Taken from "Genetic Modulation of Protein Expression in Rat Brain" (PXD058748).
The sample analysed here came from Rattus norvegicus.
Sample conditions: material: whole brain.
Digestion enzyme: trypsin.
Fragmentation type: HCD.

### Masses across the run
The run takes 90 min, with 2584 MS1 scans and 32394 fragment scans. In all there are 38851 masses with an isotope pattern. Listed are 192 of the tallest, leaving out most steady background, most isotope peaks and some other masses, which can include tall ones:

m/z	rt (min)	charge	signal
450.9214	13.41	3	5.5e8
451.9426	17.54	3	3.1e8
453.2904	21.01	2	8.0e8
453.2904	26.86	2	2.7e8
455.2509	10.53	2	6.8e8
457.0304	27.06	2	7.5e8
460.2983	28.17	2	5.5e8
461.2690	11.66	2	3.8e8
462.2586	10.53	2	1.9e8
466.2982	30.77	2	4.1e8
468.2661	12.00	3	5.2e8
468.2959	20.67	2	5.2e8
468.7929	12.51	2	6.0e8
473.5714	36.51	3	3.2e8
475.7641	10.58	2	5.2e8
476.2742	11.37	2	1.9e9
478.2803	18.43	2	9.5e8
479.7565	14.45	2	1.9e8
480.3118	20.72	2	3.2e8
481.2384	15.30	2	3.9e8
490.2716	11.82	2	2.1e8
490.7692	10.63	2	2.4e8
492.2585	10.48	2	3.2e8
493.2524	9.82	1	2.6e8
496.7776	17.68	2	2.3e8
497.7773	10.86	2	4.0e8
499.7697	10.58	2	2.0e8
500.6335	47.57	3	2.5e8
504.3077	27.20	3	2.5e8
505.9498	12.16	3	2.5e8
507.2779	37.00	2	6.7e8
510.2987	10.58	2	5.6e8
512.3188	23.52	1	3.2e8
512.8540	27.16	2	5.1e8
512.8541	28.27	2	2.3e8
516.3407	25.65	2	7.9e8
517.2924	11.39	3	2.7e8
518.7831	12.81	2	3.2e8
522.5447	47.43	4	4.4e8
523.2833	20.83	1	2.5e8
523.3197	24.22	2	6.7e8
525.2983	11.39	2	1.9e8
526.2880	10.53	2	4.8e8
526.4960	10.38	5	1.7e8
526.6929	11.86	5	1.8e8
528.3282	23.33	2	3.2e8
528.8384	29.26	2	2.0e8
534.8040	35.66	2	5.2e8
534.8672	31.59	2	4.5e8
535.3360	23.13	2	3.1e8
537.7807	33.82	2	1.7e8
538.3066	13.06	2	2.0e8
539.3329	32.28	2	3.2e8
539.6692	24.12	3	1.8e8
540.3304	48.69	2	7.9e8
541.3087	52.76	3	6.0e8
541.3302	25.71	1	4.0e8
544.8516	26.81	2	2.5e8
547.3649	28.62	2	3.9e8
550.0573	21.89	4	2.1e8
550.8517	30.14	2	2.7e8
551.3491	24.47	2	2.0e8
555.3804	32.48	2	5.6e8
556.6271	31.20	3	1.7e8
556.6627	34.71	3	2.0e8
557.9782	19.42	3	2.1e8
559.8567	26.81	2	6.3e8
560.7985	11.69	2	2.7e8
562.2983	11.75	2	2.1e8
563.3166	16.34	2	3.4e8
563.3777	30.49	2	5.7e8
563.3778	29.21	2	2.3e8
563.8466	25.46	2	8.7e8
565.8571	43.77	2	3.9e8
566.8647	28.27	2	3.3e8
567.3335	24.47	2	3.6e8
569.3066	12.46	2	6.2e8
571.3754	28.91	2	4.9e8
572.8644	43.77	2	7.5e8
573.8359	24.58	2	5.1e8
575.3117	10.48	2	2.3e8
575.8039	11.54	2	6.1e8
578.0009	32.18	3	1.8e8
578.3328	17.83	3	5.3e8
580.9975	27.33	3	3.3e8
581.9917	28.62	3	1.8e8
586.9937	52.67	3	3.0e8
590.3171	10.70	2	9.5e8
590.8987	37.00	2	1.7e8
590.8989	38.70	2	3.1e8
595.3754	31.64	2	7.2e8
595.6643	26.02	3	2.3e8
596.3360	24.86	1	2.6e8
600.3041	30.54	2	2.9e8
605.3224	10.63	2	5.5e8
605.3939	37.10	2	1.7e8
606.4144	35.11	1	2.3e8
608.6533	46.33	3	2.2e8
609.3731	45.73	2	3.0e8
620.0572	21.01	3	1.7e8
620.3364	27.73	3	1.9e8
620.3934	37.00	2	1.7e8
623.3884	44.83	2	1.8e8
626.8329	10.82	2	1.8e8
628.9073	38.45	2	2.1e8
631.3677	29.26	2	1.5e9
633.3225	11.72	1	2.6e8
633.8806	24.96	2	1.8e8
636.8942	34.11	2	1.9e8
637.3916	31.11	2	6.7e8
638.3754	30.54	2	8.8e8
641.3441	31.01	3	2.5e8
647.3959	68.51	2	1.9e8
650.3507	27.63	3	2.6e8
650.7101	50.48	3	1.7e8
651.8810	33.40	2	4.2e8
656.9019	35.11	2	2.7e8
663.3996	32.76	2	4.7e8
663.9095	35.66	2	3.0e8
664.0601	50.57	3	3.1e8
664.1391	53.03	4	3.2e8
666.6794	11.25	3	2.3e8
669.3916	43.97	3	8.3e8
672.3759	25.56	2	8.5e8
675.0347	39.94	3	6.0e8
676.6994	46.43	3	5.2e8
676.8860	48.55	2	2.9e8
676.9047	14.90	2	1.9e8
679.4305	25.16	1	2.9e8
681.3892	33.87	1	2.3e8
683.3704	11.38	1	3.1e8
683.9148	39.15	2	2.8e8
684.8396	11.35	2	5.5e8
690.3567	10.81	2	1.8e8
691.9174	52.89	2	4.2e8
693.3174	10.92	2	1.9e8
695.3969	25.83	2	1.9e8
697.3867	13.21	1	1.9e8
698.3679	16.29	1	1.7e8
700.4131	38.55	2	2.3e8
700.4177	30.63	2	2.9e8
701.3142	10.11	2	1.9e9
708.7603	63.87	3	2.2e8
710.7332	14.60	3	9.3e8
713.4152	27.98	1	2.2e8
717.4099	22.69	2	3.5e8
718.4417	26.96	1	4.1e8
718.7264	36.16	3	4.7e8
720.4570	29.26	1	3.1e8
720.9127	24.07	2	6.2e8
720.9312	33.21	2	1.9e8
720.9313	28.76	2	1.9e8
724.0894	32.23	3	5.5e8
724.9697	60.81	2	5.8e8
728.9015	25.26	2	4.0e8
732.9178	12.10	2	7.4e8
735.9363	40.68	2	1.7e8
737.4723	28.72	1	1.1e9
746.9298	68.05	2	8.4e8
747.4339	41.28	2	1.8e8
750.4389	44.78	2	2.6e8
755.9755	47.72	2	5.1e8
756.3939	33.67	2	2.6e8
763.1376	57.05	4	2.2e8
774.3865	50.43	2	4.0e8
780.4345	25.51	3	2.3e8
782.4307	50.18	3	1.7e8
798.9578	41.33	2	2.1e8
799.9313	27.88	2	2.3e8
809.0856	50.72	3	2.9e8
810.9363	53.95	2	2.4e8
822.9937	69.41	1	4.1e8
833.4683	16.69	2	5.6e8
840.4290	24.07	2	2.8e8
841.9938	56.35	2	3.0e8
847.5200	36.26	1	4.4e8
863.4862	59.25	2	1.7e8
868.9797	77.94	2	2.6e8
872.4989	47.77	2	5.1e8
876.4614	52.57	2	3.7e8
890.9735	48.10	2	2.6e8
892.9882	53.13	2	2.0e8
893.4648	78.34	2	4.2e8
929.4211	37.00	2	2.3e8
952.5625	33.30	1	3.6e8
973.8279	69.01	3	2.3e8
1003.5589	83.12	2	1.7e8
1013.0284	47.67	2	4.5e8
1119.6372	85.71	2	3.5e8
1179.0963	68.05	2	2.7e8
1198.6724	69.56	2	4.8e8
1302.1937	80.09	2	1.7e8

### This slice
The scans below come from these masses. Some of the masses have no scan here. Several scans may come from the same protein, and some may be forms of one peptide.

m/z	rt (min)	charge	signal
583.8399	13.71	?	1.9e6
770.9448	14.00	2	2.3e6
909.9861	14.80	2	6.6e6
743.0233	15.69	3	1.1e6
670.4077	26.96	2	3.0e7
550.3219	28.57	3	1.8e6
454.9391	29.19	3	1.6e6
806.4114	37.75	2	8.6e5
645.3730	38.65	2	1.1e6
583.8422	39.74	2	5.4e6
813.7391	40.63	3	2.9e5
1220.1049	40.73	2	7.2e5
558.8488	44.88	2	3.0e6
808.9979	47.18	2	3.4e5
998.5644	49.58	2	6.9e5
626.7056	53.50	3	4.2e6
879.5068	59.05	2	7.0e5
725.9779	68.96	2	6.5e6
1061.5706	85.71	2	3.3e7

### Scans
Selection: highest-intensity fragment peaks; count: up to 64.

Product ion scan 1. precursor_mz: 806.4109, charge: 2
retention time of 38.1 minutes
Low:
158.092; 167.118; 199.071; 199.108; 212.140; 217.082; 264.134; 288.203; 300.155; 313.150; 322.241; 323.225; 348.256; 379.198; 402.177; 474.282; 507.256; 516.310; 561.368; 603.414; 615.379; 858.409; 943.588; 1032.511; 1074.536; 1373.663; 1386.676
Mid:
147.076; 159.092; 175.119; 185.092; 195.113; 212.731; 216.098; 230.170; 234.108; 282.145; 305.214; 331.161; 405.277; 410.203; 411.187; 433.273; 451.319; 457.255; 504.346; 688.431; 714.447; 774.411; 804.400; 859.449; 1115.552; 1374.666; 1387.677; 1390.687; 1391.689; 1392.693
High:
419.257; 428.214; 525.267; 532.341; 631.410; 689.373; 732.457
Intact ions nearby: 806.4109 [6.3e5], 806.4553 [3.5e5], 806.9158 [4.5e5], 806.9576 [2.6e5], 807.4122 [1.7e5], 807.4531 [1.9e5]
Peptide call: (+304.21)-QM(+15.99)VEDSQWLR
Confidence: 99%
From: Protein-tyrosine kinase 2-beta (Ptk2b, P70600)
Fragment ions: y5 689.373, b1 433.273, y1 175.119, prec-CH4SO++ 774.411, y6 804.400, imm W 159.092, whole tag 305.214, a1 405.277, b5-CH4SO 859.449, y3-NH3 457.255, y9-CH4SO 1115.552, b2-CH4SO 516.310, y3 474.282, y8 1032.511, b7-CH4SO 1074.536, b3-CH4SO 615.379, y1-NH3 158.092, y2 288.203

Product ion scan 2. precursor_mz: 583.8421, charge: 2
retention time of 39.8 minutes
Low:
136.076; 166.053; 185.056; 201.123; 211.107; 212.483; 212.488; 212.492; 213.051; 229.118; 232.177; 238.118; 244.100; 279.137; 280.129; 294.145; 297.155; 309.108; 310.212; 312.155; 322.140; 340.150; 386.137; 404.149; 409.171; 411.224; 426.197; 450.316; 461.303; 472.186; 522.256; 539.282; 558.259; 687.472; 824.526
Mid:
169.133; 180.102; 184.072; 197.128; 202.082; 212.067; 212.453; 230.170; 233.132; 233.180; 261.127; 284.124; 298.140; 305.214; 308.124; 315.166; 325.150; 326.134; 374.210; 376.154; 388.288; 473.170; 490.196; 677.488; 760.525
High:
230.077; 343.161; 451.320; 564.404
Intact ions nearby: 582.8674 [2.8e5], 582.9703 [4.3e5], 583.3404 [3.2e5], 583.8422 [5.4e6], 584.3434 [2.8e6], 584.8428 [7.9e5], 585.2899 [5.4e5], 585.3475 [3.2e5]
Peptide call: (+42.01)-AFNDLLK(+304.21)
Confidence: 90%
From: Solute carrier family 22 member 6 (Slc22a6, O35956)
Fragment ions: y1 451.320, y2 564.404, internal-NDL 343.161, y3 677.488, b2 261.127, b4 490.196, whole tag 305.214, b4-NH3 473.170, b4-H2O 472.186

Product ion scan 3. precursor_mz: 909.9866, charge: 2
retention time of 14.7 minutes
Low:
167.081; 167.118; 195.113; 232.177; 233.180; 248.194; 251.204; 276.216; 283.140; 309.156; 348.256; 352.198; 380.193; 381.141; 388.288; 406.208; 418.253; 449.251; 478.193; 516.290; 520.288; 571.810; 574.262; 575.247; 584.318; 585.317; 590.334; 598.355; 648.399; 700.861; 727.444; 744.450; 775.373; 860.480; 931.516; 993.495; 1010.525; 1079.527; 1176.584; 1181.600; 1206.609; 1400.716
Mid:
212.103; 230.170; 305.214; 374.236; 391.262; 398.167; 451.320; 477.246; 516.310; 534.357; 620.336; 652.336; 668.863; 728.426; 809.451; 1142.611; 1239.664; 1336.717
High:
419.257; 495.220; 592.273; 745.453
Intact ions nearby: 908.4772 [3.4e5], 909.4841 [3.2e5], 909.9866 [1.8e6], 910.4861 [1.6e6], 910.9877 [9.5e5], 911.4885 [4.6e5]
Peptide call: (+304.21)-NPPPNADPNM(+15.99)K(+304.21)
Confidence: 99%
From: Far upstream element-binding protein 1 (Fubp1, Q32PX7)
Fragment ions: y4-CH4SO 745.453, b1 419.257, internal-PPPNAD 592.273, internal-PPNAD 495.220, a1 391.262, y4 809.451, y9-CH4SO++ 620.336, internal-PNAD 398.167, y2-CH4SO 534.357, y1 451.320, whole tag 305.214, b2 516.310, y10-CH4SO 1336.717, y10-CH4SO++ 668.863, y8-CH4SO 1142.611, y9-CH4SO 1239.664, y9++ 652.336, internal-PPPNA 477.246, internal-PPNA 380.193, y3-CH4SO 648.399, internal-PPN 309.156, y5-CH4SO 860.480, b7 1010.525, internal-PNA 283.140, internal-PPPN 406.208, y2 598.355, y10++ 700.861, y10 1400.716, y8 1206.609, y6-CH4SO 931.516, b7-NH3 993.495

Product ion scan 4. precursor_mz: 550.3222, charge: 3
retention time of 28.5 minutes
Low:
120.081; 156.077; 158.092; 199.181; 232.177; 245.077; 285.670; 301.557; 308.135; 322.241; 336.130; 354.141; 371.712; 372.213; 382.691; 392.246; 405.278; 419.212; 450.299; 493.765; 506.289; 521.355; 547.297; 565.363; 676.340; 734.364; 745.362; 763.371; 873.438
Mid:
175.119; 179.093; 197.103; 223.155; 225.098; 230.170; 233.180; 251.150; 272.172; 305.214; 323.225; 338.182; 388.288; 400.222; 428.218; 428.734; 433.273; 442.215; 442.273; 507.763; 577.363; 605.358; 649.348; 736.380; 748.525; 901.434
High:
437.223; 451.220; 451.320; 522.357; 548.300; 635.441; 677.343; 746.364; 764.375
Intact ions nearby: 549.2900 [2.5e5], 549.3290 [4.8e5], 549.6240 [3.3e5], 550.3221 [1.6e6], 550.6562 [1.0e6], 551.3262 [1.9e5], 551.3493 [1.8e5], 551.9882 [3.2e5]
Peptide call: (+304.21)-QDESHLLAK(+304.21)
Confidence: 99%
From: Proenkephalin-A (Penk, P04094)
Fragment ions: b4 764.375, y2 522.357, b4-H2O 746.364, b3 677.343, y1 451.320, b2 548.300, y3 635.441, b5++ 451.220, a4 736.380, b5-H2O++ 442.215, b1 433.273, whole tag 305.214, internal-SH-CO 197.103, y4 748.525, internal-SH 225.098, internal-HL 251.150, a3 649.348, internal-HL-CO 223.155, b5 901.434, internal-SHL 338.182, b6++ 507.763, a5 873.438, internal-ESH-H2O 336.130, internal-ESH 354.141, a1 405.278, internal-DE 245.077

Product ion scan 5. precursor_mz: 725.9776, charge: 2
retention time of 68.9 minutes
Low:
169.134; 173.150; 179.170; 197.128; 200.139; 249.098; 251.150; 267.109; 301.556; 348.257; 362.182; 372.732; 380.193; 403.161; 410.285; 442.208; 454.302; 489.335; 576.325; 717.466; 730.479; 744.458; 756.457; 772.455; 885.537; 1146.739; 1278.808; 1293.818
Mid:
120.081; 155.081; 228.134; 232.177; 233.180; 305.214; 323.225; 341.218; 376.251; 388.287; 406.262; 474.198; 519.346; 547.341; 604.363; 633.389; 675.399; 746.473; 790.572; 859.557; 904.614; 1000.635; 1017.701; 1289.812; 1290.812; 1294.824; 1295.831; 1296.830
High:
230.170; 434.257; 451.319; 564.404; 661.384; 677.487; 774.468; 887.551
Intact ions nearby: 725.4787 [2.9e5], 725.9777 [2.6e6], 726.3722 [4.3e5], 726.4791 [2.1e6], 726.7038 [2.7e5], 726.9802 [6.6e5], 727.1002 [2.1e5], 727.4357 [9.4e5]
Peptide call: (+304.21)-ELNLIIK(+304.21)
Confidence: 98%
From: Son of sevenless homolog 1 (Drosophila) (Sos1, A6H9Q3)
Fragment ions: b4 774.468, b3 661.384, y1 451.319, b1 434.257, b5 887.551, y2 564.404, y3 677.487, a4 746.473, b2 547.341, whole tag 305.214, b6 1000.635, a1 406.262, internal-LNL 341.218, a5 859.557, a3 633.389, internal-LN 228.134, y4 790.572, a2 519.346, y5 904.614, y6 1017.701, b4-H2O 756.457, internal-LNLI 454.302, internal-LN-CO 200.139, prec-NH3++ 717.466

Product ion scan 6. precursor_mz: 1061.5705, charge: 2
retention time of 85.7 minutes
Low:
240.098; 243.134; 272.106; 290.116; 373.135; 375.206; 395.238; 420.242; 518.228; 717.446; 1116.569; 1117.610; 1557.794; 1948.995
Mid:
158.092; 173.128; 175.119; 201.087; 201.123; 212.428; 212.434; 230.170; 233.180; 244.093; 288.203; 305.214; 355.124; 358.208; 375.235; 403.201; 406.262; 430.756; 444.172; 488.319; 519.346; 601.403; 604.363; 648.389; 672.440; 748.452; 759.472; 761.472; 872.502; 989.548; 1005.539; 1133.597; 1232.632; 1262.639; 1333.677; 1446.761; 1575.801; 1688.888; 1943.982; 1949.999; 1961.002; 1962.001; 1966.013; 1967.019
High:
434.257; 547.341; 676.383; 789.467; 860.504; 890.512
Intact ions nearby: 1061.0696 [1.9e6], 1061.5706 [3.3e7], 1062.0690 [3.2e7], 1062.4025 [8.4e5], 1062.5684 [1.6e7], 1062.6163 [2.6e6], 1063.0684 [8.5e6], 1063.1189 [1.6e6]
Peptide call: (+304.21)-EIEIAEQDMSALISLR
Confidence: 99%
From: S-adenosylhomocysteine hydrolase-like protein 1 (Ahcyl1, B5DFN2)
Fragment ions: y8 890.512, b1 434.257, b3 676.383, b4 789.467, b2 547.341, b5 860.504, y1 175.119, y12 1333.677, a1 406.262, y13 1446.761, y10 1133.597, b6 989.548, y15 1688.888, y3 375.235, whole tag 305.214, a3 648.389, a2 519.346, y14 1575.801, y7 759.472, y9 1005.539, b8 1232.632, y11 1262.639, y1-NH3 158.092, internal-EQD-H2O 355.124, y6 672.440, internal-QD 244.093, y4 488.319, a4 761.472, y5 601.403, y8-H2O 872.502, internal-AEQD 444.172, y3-NH3 358.208, internal-IS-CO 173.128, internal-MSAL 403.201, y2 288.203, internal-AE 201.087, internal-IS 201.123, internal-MSA 290.116, y14-H2O 1557.794, y10-NH3 1116.569, internal-MSA-H2O 272.106, internal-EQD 373.135, b7 1117.610, internal-IE 243.134

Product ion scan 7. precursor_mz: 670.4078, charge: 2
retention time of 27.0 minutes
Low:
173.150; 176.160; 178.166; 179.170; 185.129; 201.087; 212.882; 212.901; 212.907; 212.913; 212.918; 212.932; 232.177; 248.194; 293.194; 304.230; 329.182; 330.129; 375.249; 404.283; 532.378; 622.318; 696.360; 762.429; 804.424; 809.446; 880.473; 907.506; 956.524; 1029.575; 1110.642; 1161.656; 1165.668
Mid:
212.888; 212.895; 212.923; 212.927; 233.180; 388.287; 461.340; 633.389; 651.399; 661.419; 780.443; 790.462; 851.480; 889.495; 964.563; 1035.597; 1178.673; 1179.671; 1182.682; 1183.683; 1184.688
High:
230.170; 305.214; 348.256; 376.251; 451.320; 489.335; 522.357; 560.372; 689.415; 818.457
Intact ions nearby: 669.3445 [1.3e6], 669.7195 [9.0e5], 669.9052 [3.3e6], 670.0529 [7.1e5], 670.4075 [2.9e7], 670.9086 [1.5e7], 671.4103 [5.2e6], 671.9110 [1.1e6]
Peptide call: (+304.21)-ALAEEAK(+304.21)
Confidence: 99%
From: a variant or close relative of Plectin (Plec, P30427)
Fragment ions: b1 376.251, b2 489.335, b5 818.457, y2 522.357, y1 451.320, b3 560.372, whole tag 305.214, b4 689.415, a1 348.256, y3 651.399, y5 851.480, b6 889.495, y4 780.443, y6 964.563, a2 461.340, y3-H2O 633.389, a4 661.419, a5 790.462, y4-H2O 762.429, internal-AEE 330.129, a3 532.378, internal-LA 185.129, internal-AE 201.087

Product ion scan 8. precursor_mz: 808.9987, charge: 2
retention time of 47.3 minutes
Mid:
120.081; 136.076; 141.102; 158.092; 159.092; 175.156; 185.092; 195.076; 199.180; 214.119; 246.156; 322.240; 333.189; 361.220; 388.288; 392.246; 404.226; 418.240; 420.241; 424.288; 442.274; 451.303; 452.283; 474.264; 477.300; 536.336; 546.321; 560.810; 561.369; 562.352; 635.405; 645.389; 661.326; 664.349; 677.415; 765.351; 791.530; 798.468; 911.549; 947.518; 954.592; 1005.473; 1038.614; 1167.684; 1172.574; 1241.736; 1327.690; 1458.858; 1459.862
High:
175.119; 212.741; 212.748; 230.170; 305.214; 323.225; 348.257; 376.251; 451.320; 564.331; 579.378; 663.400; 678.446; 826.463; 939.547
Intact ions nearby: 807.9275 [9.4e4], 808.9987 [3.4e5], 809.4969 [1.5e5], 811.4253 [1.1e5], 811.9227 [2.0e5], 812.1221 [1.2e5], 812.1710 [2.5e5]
Peptide call: (+304.21)-ATSVYLVQK(+304.21)
Confidence: 99%
From: DIS3-like exonuclease 2 (Dis3l2, A0A0G2K6W6)
Fragment ions: b1 376.251, y1 451.320, b4 663.400, b5 826.463, whole tag 305.214, b6 939.547, b3 564.331, y3 678.446, y2 579.378, a1 348.257, y2-NH3 562.352, imm Y 136.076, b2 477.300, a4 635.405, y4 791.530, b7 1038.614, b3-H2O 546.321, a5 798.468, a3 536.336, y5 954.592, a6 911.549, y2-H2O 561.369, b4-H2O 645.389, y8 1241.736

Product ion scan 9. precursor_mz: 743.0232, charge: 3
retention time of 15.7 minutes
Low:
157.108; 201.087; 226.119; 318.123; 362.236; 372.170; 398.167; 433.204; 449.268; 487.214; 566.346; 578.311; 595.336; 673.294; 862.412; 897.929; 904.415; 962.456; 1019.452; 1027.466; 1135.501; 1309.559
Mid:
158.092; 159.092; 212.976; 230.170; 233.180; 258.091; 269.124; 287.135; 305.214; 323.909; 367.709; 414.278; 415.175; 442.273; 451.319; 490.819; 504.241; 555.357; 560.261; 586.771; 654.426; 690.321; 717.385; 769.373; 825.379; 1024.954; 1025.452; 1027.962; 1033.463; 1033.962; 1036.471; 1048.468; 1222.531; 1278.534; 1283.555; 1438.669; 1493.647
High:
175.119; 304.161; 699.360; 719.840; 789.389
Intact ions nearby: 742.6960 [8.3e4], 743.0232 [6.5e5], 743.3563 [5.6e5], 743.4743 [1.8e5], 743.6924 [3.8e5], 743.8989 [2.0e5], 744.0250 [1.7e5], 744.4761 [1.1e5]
Peptide call: (+304.21)-GSERPSSSSGSDVWAEER
Confidence: 99%
From: Tudor domain-containing protein 3 (Tdrd3, Q66HC1)
Fragment ions: y6 789.389, b12++ 719.840, y2 304.161, y1 175.119, imm W 159.092, y14 1493.647, b13++ 769.373, b4-NH3 717.385, y5 690.321, y1-NH3 158.092, whole tag 305.214, y15++ 825.379, y2-NH3 287.135, y9 1048.468, b4++ 367.709, y11 1222.531, b12 1438.669, y4 504.241, b3 578.311, y10 1135.501, b16++ 962.456, b2 449.268, y3 433.204, b1 362.236, b15++ 897.929, y4-NH3 487.214, internal-AE 201.087, y5-NH3 673.294, y7 904.415, y12 1309.559, b14++ 862.412, y1-H2O 157.108

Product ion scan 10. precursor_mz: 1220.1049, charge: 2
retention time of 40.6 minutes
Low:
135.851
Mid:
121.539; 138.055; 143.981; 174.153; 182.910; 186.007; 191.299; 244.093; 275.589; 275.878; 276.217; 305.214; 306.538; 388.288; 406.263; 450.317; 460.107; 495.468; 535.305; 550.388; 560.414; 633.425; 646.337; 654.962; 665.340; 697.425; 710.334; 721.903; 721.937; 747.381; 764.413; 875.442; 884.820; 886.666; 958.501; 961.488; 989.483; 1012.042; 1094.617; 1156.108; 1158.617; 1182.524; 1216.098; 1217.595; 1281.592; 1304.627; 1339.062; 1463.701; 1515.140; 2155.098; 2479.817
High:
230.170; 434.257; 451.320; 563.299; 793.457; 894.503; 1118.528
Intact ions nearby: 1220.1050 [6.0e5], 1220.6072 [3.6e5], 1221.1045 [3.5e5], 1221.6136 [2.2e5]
Peptide call: (+304.21)-EEM(+15.99)TQNEVSITC(+57.02)M(+15.99)VK(+304.21)
Confidence: 99%
From: Ig gamma-1 chain C region (P20759)
Fragment ions: y1 451.320, b1 434.257, y5-CH4SO 894.503, b2 563.299, b7-CH4SO 1118.528, y4-CH4SO 793.457, whole tag 305.214, b8-CH4SO 1217.595, y2 550.388, y7-CH4SO 1094.617, y3-CH4SO 633.425, b3-CH4SO 646.337, b6-CH4SO 989.483, a1 406.263, a2 535.305, b5-CH4SO 875.442, y3 697.425, b4-CH4SO 747.381, b7 1182.524, b3 710.334, b8 1281.592, b9-CH4SO 1304.627, b10-H2O 1463.701, y7 1158.617, y5 958.501

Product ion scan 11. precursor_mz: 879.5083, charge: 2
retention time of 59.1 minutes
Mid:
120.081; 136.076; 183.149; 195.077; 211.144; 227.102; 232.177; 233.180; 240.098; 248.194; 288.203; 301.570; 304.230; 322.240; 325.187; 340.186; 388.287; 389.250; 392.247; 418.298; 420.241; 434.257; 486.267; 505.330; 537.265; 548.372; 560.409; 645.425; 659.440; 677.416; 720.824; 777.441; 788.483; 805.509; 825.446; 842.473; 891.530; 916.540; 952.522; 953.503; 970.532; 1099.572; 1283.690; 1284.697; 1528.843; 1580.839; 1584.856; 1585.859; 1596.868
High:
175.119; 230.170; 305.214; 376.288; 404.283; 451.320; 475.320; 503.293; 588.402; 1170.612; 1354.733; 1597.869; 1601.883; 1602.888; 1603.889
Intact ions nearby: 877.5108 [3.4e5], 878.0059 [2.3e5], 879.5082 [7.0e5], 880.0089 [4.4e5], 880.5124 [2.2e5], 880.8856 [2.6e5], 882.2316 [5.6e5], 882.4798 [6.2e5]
Peptide call: (+304.21)-VALAEQPLENTIR
Confidence: 99%
From: Nuclear protein MDM1 (Mdm1, Q5PQN4)
Fragment ions: b1 404.283, b2 475.320, a1 376.288, whole tag 305.214, y1 175.119, y12 1354.733, y4 503.293, b3 588.402, y10 1170.612, y7 842.473, y8 970.532, b4 659.440, b6 916.540, y2 288.203, y9 1099.572, internal-PL-CO 183.149, internal-PLE 340.186, y8-NH3 953.503, b5 788.483, y4-NH3 486.267, internal-PL 211.144, y11 13C 1284.697, y11 1283.690, y7-NH3 825.446, y3 389.250, a3 560.409, y8-H2O 952.522

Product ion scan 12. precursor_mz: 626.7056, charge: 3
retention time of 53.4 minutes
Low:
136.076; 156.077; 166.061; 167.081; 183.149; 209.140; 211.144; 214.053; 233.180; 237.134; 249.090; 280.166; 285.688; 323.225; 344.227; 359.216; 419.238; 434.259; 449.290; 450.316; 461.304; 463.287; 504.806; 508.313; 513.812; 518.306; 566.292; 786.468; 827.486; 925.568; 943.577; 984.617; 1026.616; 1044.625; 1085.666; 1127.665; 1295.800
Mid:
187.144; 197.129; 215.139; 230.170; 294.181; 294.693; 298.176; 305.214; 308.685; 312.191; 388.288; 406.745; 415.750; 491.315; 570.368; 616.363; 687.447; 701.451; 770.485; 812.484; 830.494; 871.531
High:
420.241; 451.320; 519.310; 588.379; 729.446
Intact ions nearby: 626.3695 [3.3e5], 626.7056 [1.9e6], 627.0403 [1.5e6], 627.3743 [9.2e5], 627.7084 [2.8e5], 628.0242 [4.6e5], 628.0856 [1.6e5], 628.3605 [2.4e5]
Peptide call: (+304.21)-DVPLTLTM(+15.99)VHK(+304.21)
Confidence: 99%
From: Corticosteroid-binding globulin (Serpina6, P31211)
Fragment ions: b2 519.310, y1 451.320, b1 420.241, y2 588.379, b4 729.446, b5-H2O 812.484, y2++ 294.693, b5 830.494, internal-PLT-H2O 294.181, whole tag 305.214, y3 687.447, y4-CH4SO 770.485, y5-CH4SO 871.531, a2 491.315, internal-LT-CO 187.144, internal-PLT 312.191, a4 701.451, internal-VP 197.129, y2-H2O 570.368, internal-LT 215.139, b3 616.363, internal-TM(+15.99) 249.090, internal-PL 211.144, internal-PL-CO 183.149, y9-CH4SO 1295.800, b6-H2O 925.568, b6 943.577, internal-VH 237.134, b8-CH4SO 1127.665, b7 1044.625, b7-H2O 1026.616, y6-CH4SO 984.617, y3++ 344.227, internal-VH-CO 209.140, y7-CH4SO 1085.666

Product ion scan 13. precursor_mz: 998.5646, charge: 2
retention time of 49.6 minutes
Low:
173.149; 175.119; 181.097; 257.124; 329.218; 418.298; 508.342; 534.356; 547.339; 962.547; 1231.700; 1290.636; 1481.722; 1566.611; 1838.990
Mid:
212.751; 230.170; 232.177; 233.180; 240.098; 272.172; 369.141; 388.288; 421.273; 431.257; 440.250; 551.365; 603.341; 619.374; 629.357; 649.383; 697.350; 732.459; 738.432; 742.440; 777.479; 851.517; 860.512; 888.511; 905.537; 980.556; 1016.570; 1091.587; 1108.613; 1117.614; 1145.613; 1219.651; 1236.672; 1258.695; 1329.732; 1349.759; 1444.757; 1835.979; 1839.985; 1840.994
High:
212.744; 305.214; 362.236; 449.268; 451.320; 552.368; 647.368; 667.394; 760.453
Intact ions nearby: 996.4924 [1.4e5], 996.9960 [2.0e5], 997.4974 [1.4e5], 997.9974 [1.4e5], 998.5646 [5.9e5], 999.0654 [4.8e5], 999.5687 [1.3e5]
Peptide call: (+304.21)-GSPTLQQELADTK(+304.21)
Confidence: 99%
From: Bridge-like lipid transfer protein family member 3A (Bltp3a, A0A8I5ZTR4)
Fragment ions: y2 552.368, b2 449.268, y1 451.320, b1 362.236, b4 647.368, whole tag 305.214, b5 760.453, y3 667.394, a2 421.273, b6 888.511, b8 1145.613, y4 738.432, y5 851.517, b7 1016.570, b9 1258.695, a5 732.459, b11 1444.757, b4-H2O 629.357, y6 980.556, y7 1108.613, internal-PTLQ 440.250, a6 860.512, a4 619.374, y8-NH3 1219.651, b2-H2O 431.257, b10 1329.732, y7-NH3 1091.587, y8 1236.672, y3-H2O 649.383, b5-H2O 742.440, y9 1349.759, a8 1117.614, internal-PTLQQE 697.350, internal-QQ 257.124, y6-H2O 962.547, y2-H2O 534.356

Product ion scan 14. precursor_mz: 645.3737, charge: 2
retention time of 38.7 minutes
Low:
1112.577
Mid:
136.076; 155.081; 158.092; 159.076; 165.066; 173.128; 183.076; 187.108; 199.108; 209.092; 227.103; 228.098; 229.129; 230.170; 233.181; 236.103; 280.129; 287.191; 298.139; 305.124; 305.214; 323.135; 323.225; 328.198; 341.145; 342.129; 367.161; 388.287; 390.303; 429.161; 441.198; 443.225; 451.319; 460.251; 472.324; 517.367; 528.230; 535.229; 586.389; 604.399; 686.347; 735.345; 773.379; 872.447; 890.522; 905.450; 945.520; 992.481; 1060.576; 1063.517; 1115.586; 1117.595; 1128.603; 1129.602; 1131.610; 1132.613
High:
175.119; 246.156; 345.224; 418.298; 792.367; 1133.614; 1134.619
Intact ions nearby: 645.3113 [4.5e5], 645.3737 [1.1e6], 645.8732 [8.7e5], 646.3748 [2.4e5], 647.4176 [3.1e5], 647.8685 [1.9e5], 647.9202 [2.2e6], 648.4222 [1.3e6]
Peptide call: (+304.21)-LVSPEDVAR
Confidence: 99%
From: Heat shock 70 kDa protein 14 (Hspa14, Q6AYB4)
Fragment ions: y3 345.224, y2 246.156, y1 175.119, b1 418.298, whole tag 305.214, b3 604.399, y4 460.251, internal-PED 342.129, b2 517.367, y1-NH3 158.092, internal-PE 227.103, b6 945.520, a1 390.303, internal-PE-CO 199.108, y2-NH3 229.129, y8 872.447, internal-PE-H2O 209.092, y7 773.379, y6 686.347, internal-SPED 429.161, internal-PEDV 441.198, internal-VS 187.108, b3-H2O 586.389, y4-NH3 443.225, y3-NH3 328.198

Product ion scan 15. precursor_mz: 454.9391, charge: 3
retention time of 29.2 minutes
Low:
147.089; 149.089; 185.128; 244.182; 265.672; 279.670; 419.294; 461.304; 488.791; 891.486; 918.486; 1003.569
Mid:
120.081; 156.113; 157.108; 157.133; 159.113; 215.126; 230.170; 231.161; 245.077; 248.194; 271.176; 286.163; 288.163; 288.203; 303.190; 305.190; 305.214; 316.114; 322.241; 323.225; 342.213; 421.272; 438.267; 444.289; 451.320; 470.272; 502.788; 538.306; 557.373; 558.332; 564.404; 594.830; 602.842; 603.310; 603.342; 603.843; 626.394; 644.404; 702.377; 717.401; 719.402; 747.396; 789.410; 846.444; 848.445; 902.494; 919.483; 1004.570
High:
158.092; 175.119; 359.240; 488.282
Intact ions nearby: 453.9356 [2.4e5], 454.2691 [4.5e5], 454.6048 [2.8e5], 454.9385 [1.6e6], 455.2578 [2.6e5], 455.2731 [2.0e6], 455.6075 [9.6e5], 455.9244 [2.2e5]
Peptide call: (+304.21)-RISVDEALR
Confidence: 99%
From: Mitogen-activated protein kinase 9 (Mapk9, P49186)
Fragment ions: y1 175.119, y4 488.282, y3 359.240, y1-NH3 158.092, y5 603.310, y7 789.410, b5++ 438.267, y8 902.494, whole tag 305.214, b6++ 502.788, y2-NH3 271.176, b2-NH3 557.373, b3-NH3 644.404, internal-DEA 316.114, internal-DE 245.077, y6 702.377, y4-H2O 470.272, b6 1004.570, y3-NH3 342.213, y1-H2O 157.108, b7++ 538.306, b1++ 231.161, internal-AL-CO 157.133, y2 288.203, internal-AL 185.128

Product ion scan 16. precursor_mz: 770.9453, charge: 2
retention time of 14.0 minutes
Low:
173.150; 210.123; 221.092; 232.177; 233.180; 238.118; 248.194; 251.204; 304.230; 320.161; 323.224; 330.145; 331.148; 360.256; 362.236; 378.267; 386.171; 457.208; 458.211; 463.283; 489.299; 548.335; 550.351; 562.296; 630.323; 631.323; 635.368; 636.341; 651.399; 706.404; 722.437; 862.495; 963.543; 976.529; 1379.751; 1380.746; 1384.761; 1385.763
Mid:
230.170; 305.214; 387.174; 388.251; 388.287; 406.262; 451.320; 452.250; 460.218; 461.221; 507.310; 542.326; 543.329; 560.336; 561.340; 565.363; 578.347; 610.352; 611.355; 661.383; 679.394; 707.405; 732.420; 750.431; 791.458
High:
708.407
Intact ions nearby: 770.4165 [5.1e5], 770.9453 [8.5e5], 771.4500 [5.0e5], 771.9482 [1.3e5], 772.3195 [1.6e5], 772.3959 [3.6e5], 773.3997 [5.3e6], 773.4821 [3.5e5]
Peptide call: (+304.21)-TTATAPENK(+304.21)
Confidence: 99%
From: KIAA1549 homolog (Kiaa1549, D3Z9D0)
Fragment ions: y4 791.458, b4 679.394, whole tag 305.214, b1 406.262, b5 750.431, b3 578.347, y2 565.363, y1 451.320, b5-H2O 732.420, b4-H2O 661.383, b2 507.310, b3-H2O 560.336, y5 862.495, a1 378.267, a5 722.437, y6 963.543, a3 550.351, a4 651.399, b2-H2O 489.299, b7 976.529, y2-NH3 548.335

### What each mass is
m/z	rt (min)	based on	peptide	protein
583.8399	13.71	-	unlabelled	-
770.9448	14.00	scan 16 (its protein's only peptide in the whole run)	(+304.21)-TTATAPENK(+304.21)	KIAA1549 homolog (D3Z9D0) (rests on one peptide)
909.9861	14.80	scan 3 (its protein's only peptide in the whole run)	(+304.21)-NPPPNADPNM(+15.99)K(+304.21)	Fubp1 (rests on one peptide)
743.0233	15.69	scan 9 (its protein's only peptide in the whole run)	(+304.21)-GSERPSSSSGSDVWAEER	Tdrd3 (rests on one peptide)
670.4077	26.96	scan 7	(+304.21)-ALAEEAK(+304.21)	a variant or close relative of Plec
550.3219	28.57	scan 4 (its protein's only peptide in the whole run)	(+304.21)-QDESHLLAK(+304.21)	Penk (rests on one peptide)
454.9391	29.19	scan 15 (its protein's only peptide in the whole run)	(+304.21)-RISVDEALR	Mapk9 (rests on one peptide)
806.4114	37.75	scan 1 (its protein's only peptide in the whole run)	(+304.21)-QM(+15.99)VEDSQWLR	Ptk2b (rests on one peptide)
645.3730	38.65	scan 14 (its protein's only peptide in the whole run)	(+304.21)-LVSPEDVAR	Hspa14 (rests on one peptide)
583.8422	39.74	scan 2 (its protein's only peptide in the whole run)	(+42.01)-AFNDLLK(+304.21)	Slc22a6 (rests on one peptide)
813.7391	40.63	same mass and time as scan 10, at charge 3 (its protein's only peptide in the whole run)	(+304.21)-EEM(+15.99)TQNEVSITC(+57.02)M(+15.99)VK(+304.21)	Ig gamma-1 chain C region (P20759) (rests on one peptide)
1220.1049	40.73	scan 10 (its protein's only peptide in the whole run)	(+304.21)-EEM(+15.99)TQNEVSITC(+57.02)M(+15.99)VK(+304.21)	Ig gamma-1 chain C region (P20759) (rests on one peptide)
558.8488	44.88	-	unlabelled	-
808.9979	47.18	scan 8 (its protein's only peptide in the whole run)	(+304.21)-ATSVYLVQK(+304.21)	Dis3l2 (rests on one peptide)
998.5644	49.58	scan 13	(+304.21)-GSPTLQQELADTK(+304.21)	Bltp3a
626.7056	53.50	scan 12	(+304.21)-DVPLTLTM(+15.99)VHK(+304.21)	Serpina6
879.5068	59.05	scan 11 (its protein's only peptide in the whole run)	(+304.21)-VALAEQPLENTIR	Mdm1 (rests on one peptide)
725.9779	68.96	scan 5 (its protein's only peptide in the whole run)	(+304.21)-ELNLIIK(+304.21)	Sos1 (rests on one peptide)
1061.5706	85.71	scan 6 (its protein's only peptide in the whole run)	(+304.21)-EIEIAEQDMSALISLR	Ahcyl1 (rests on one peptide)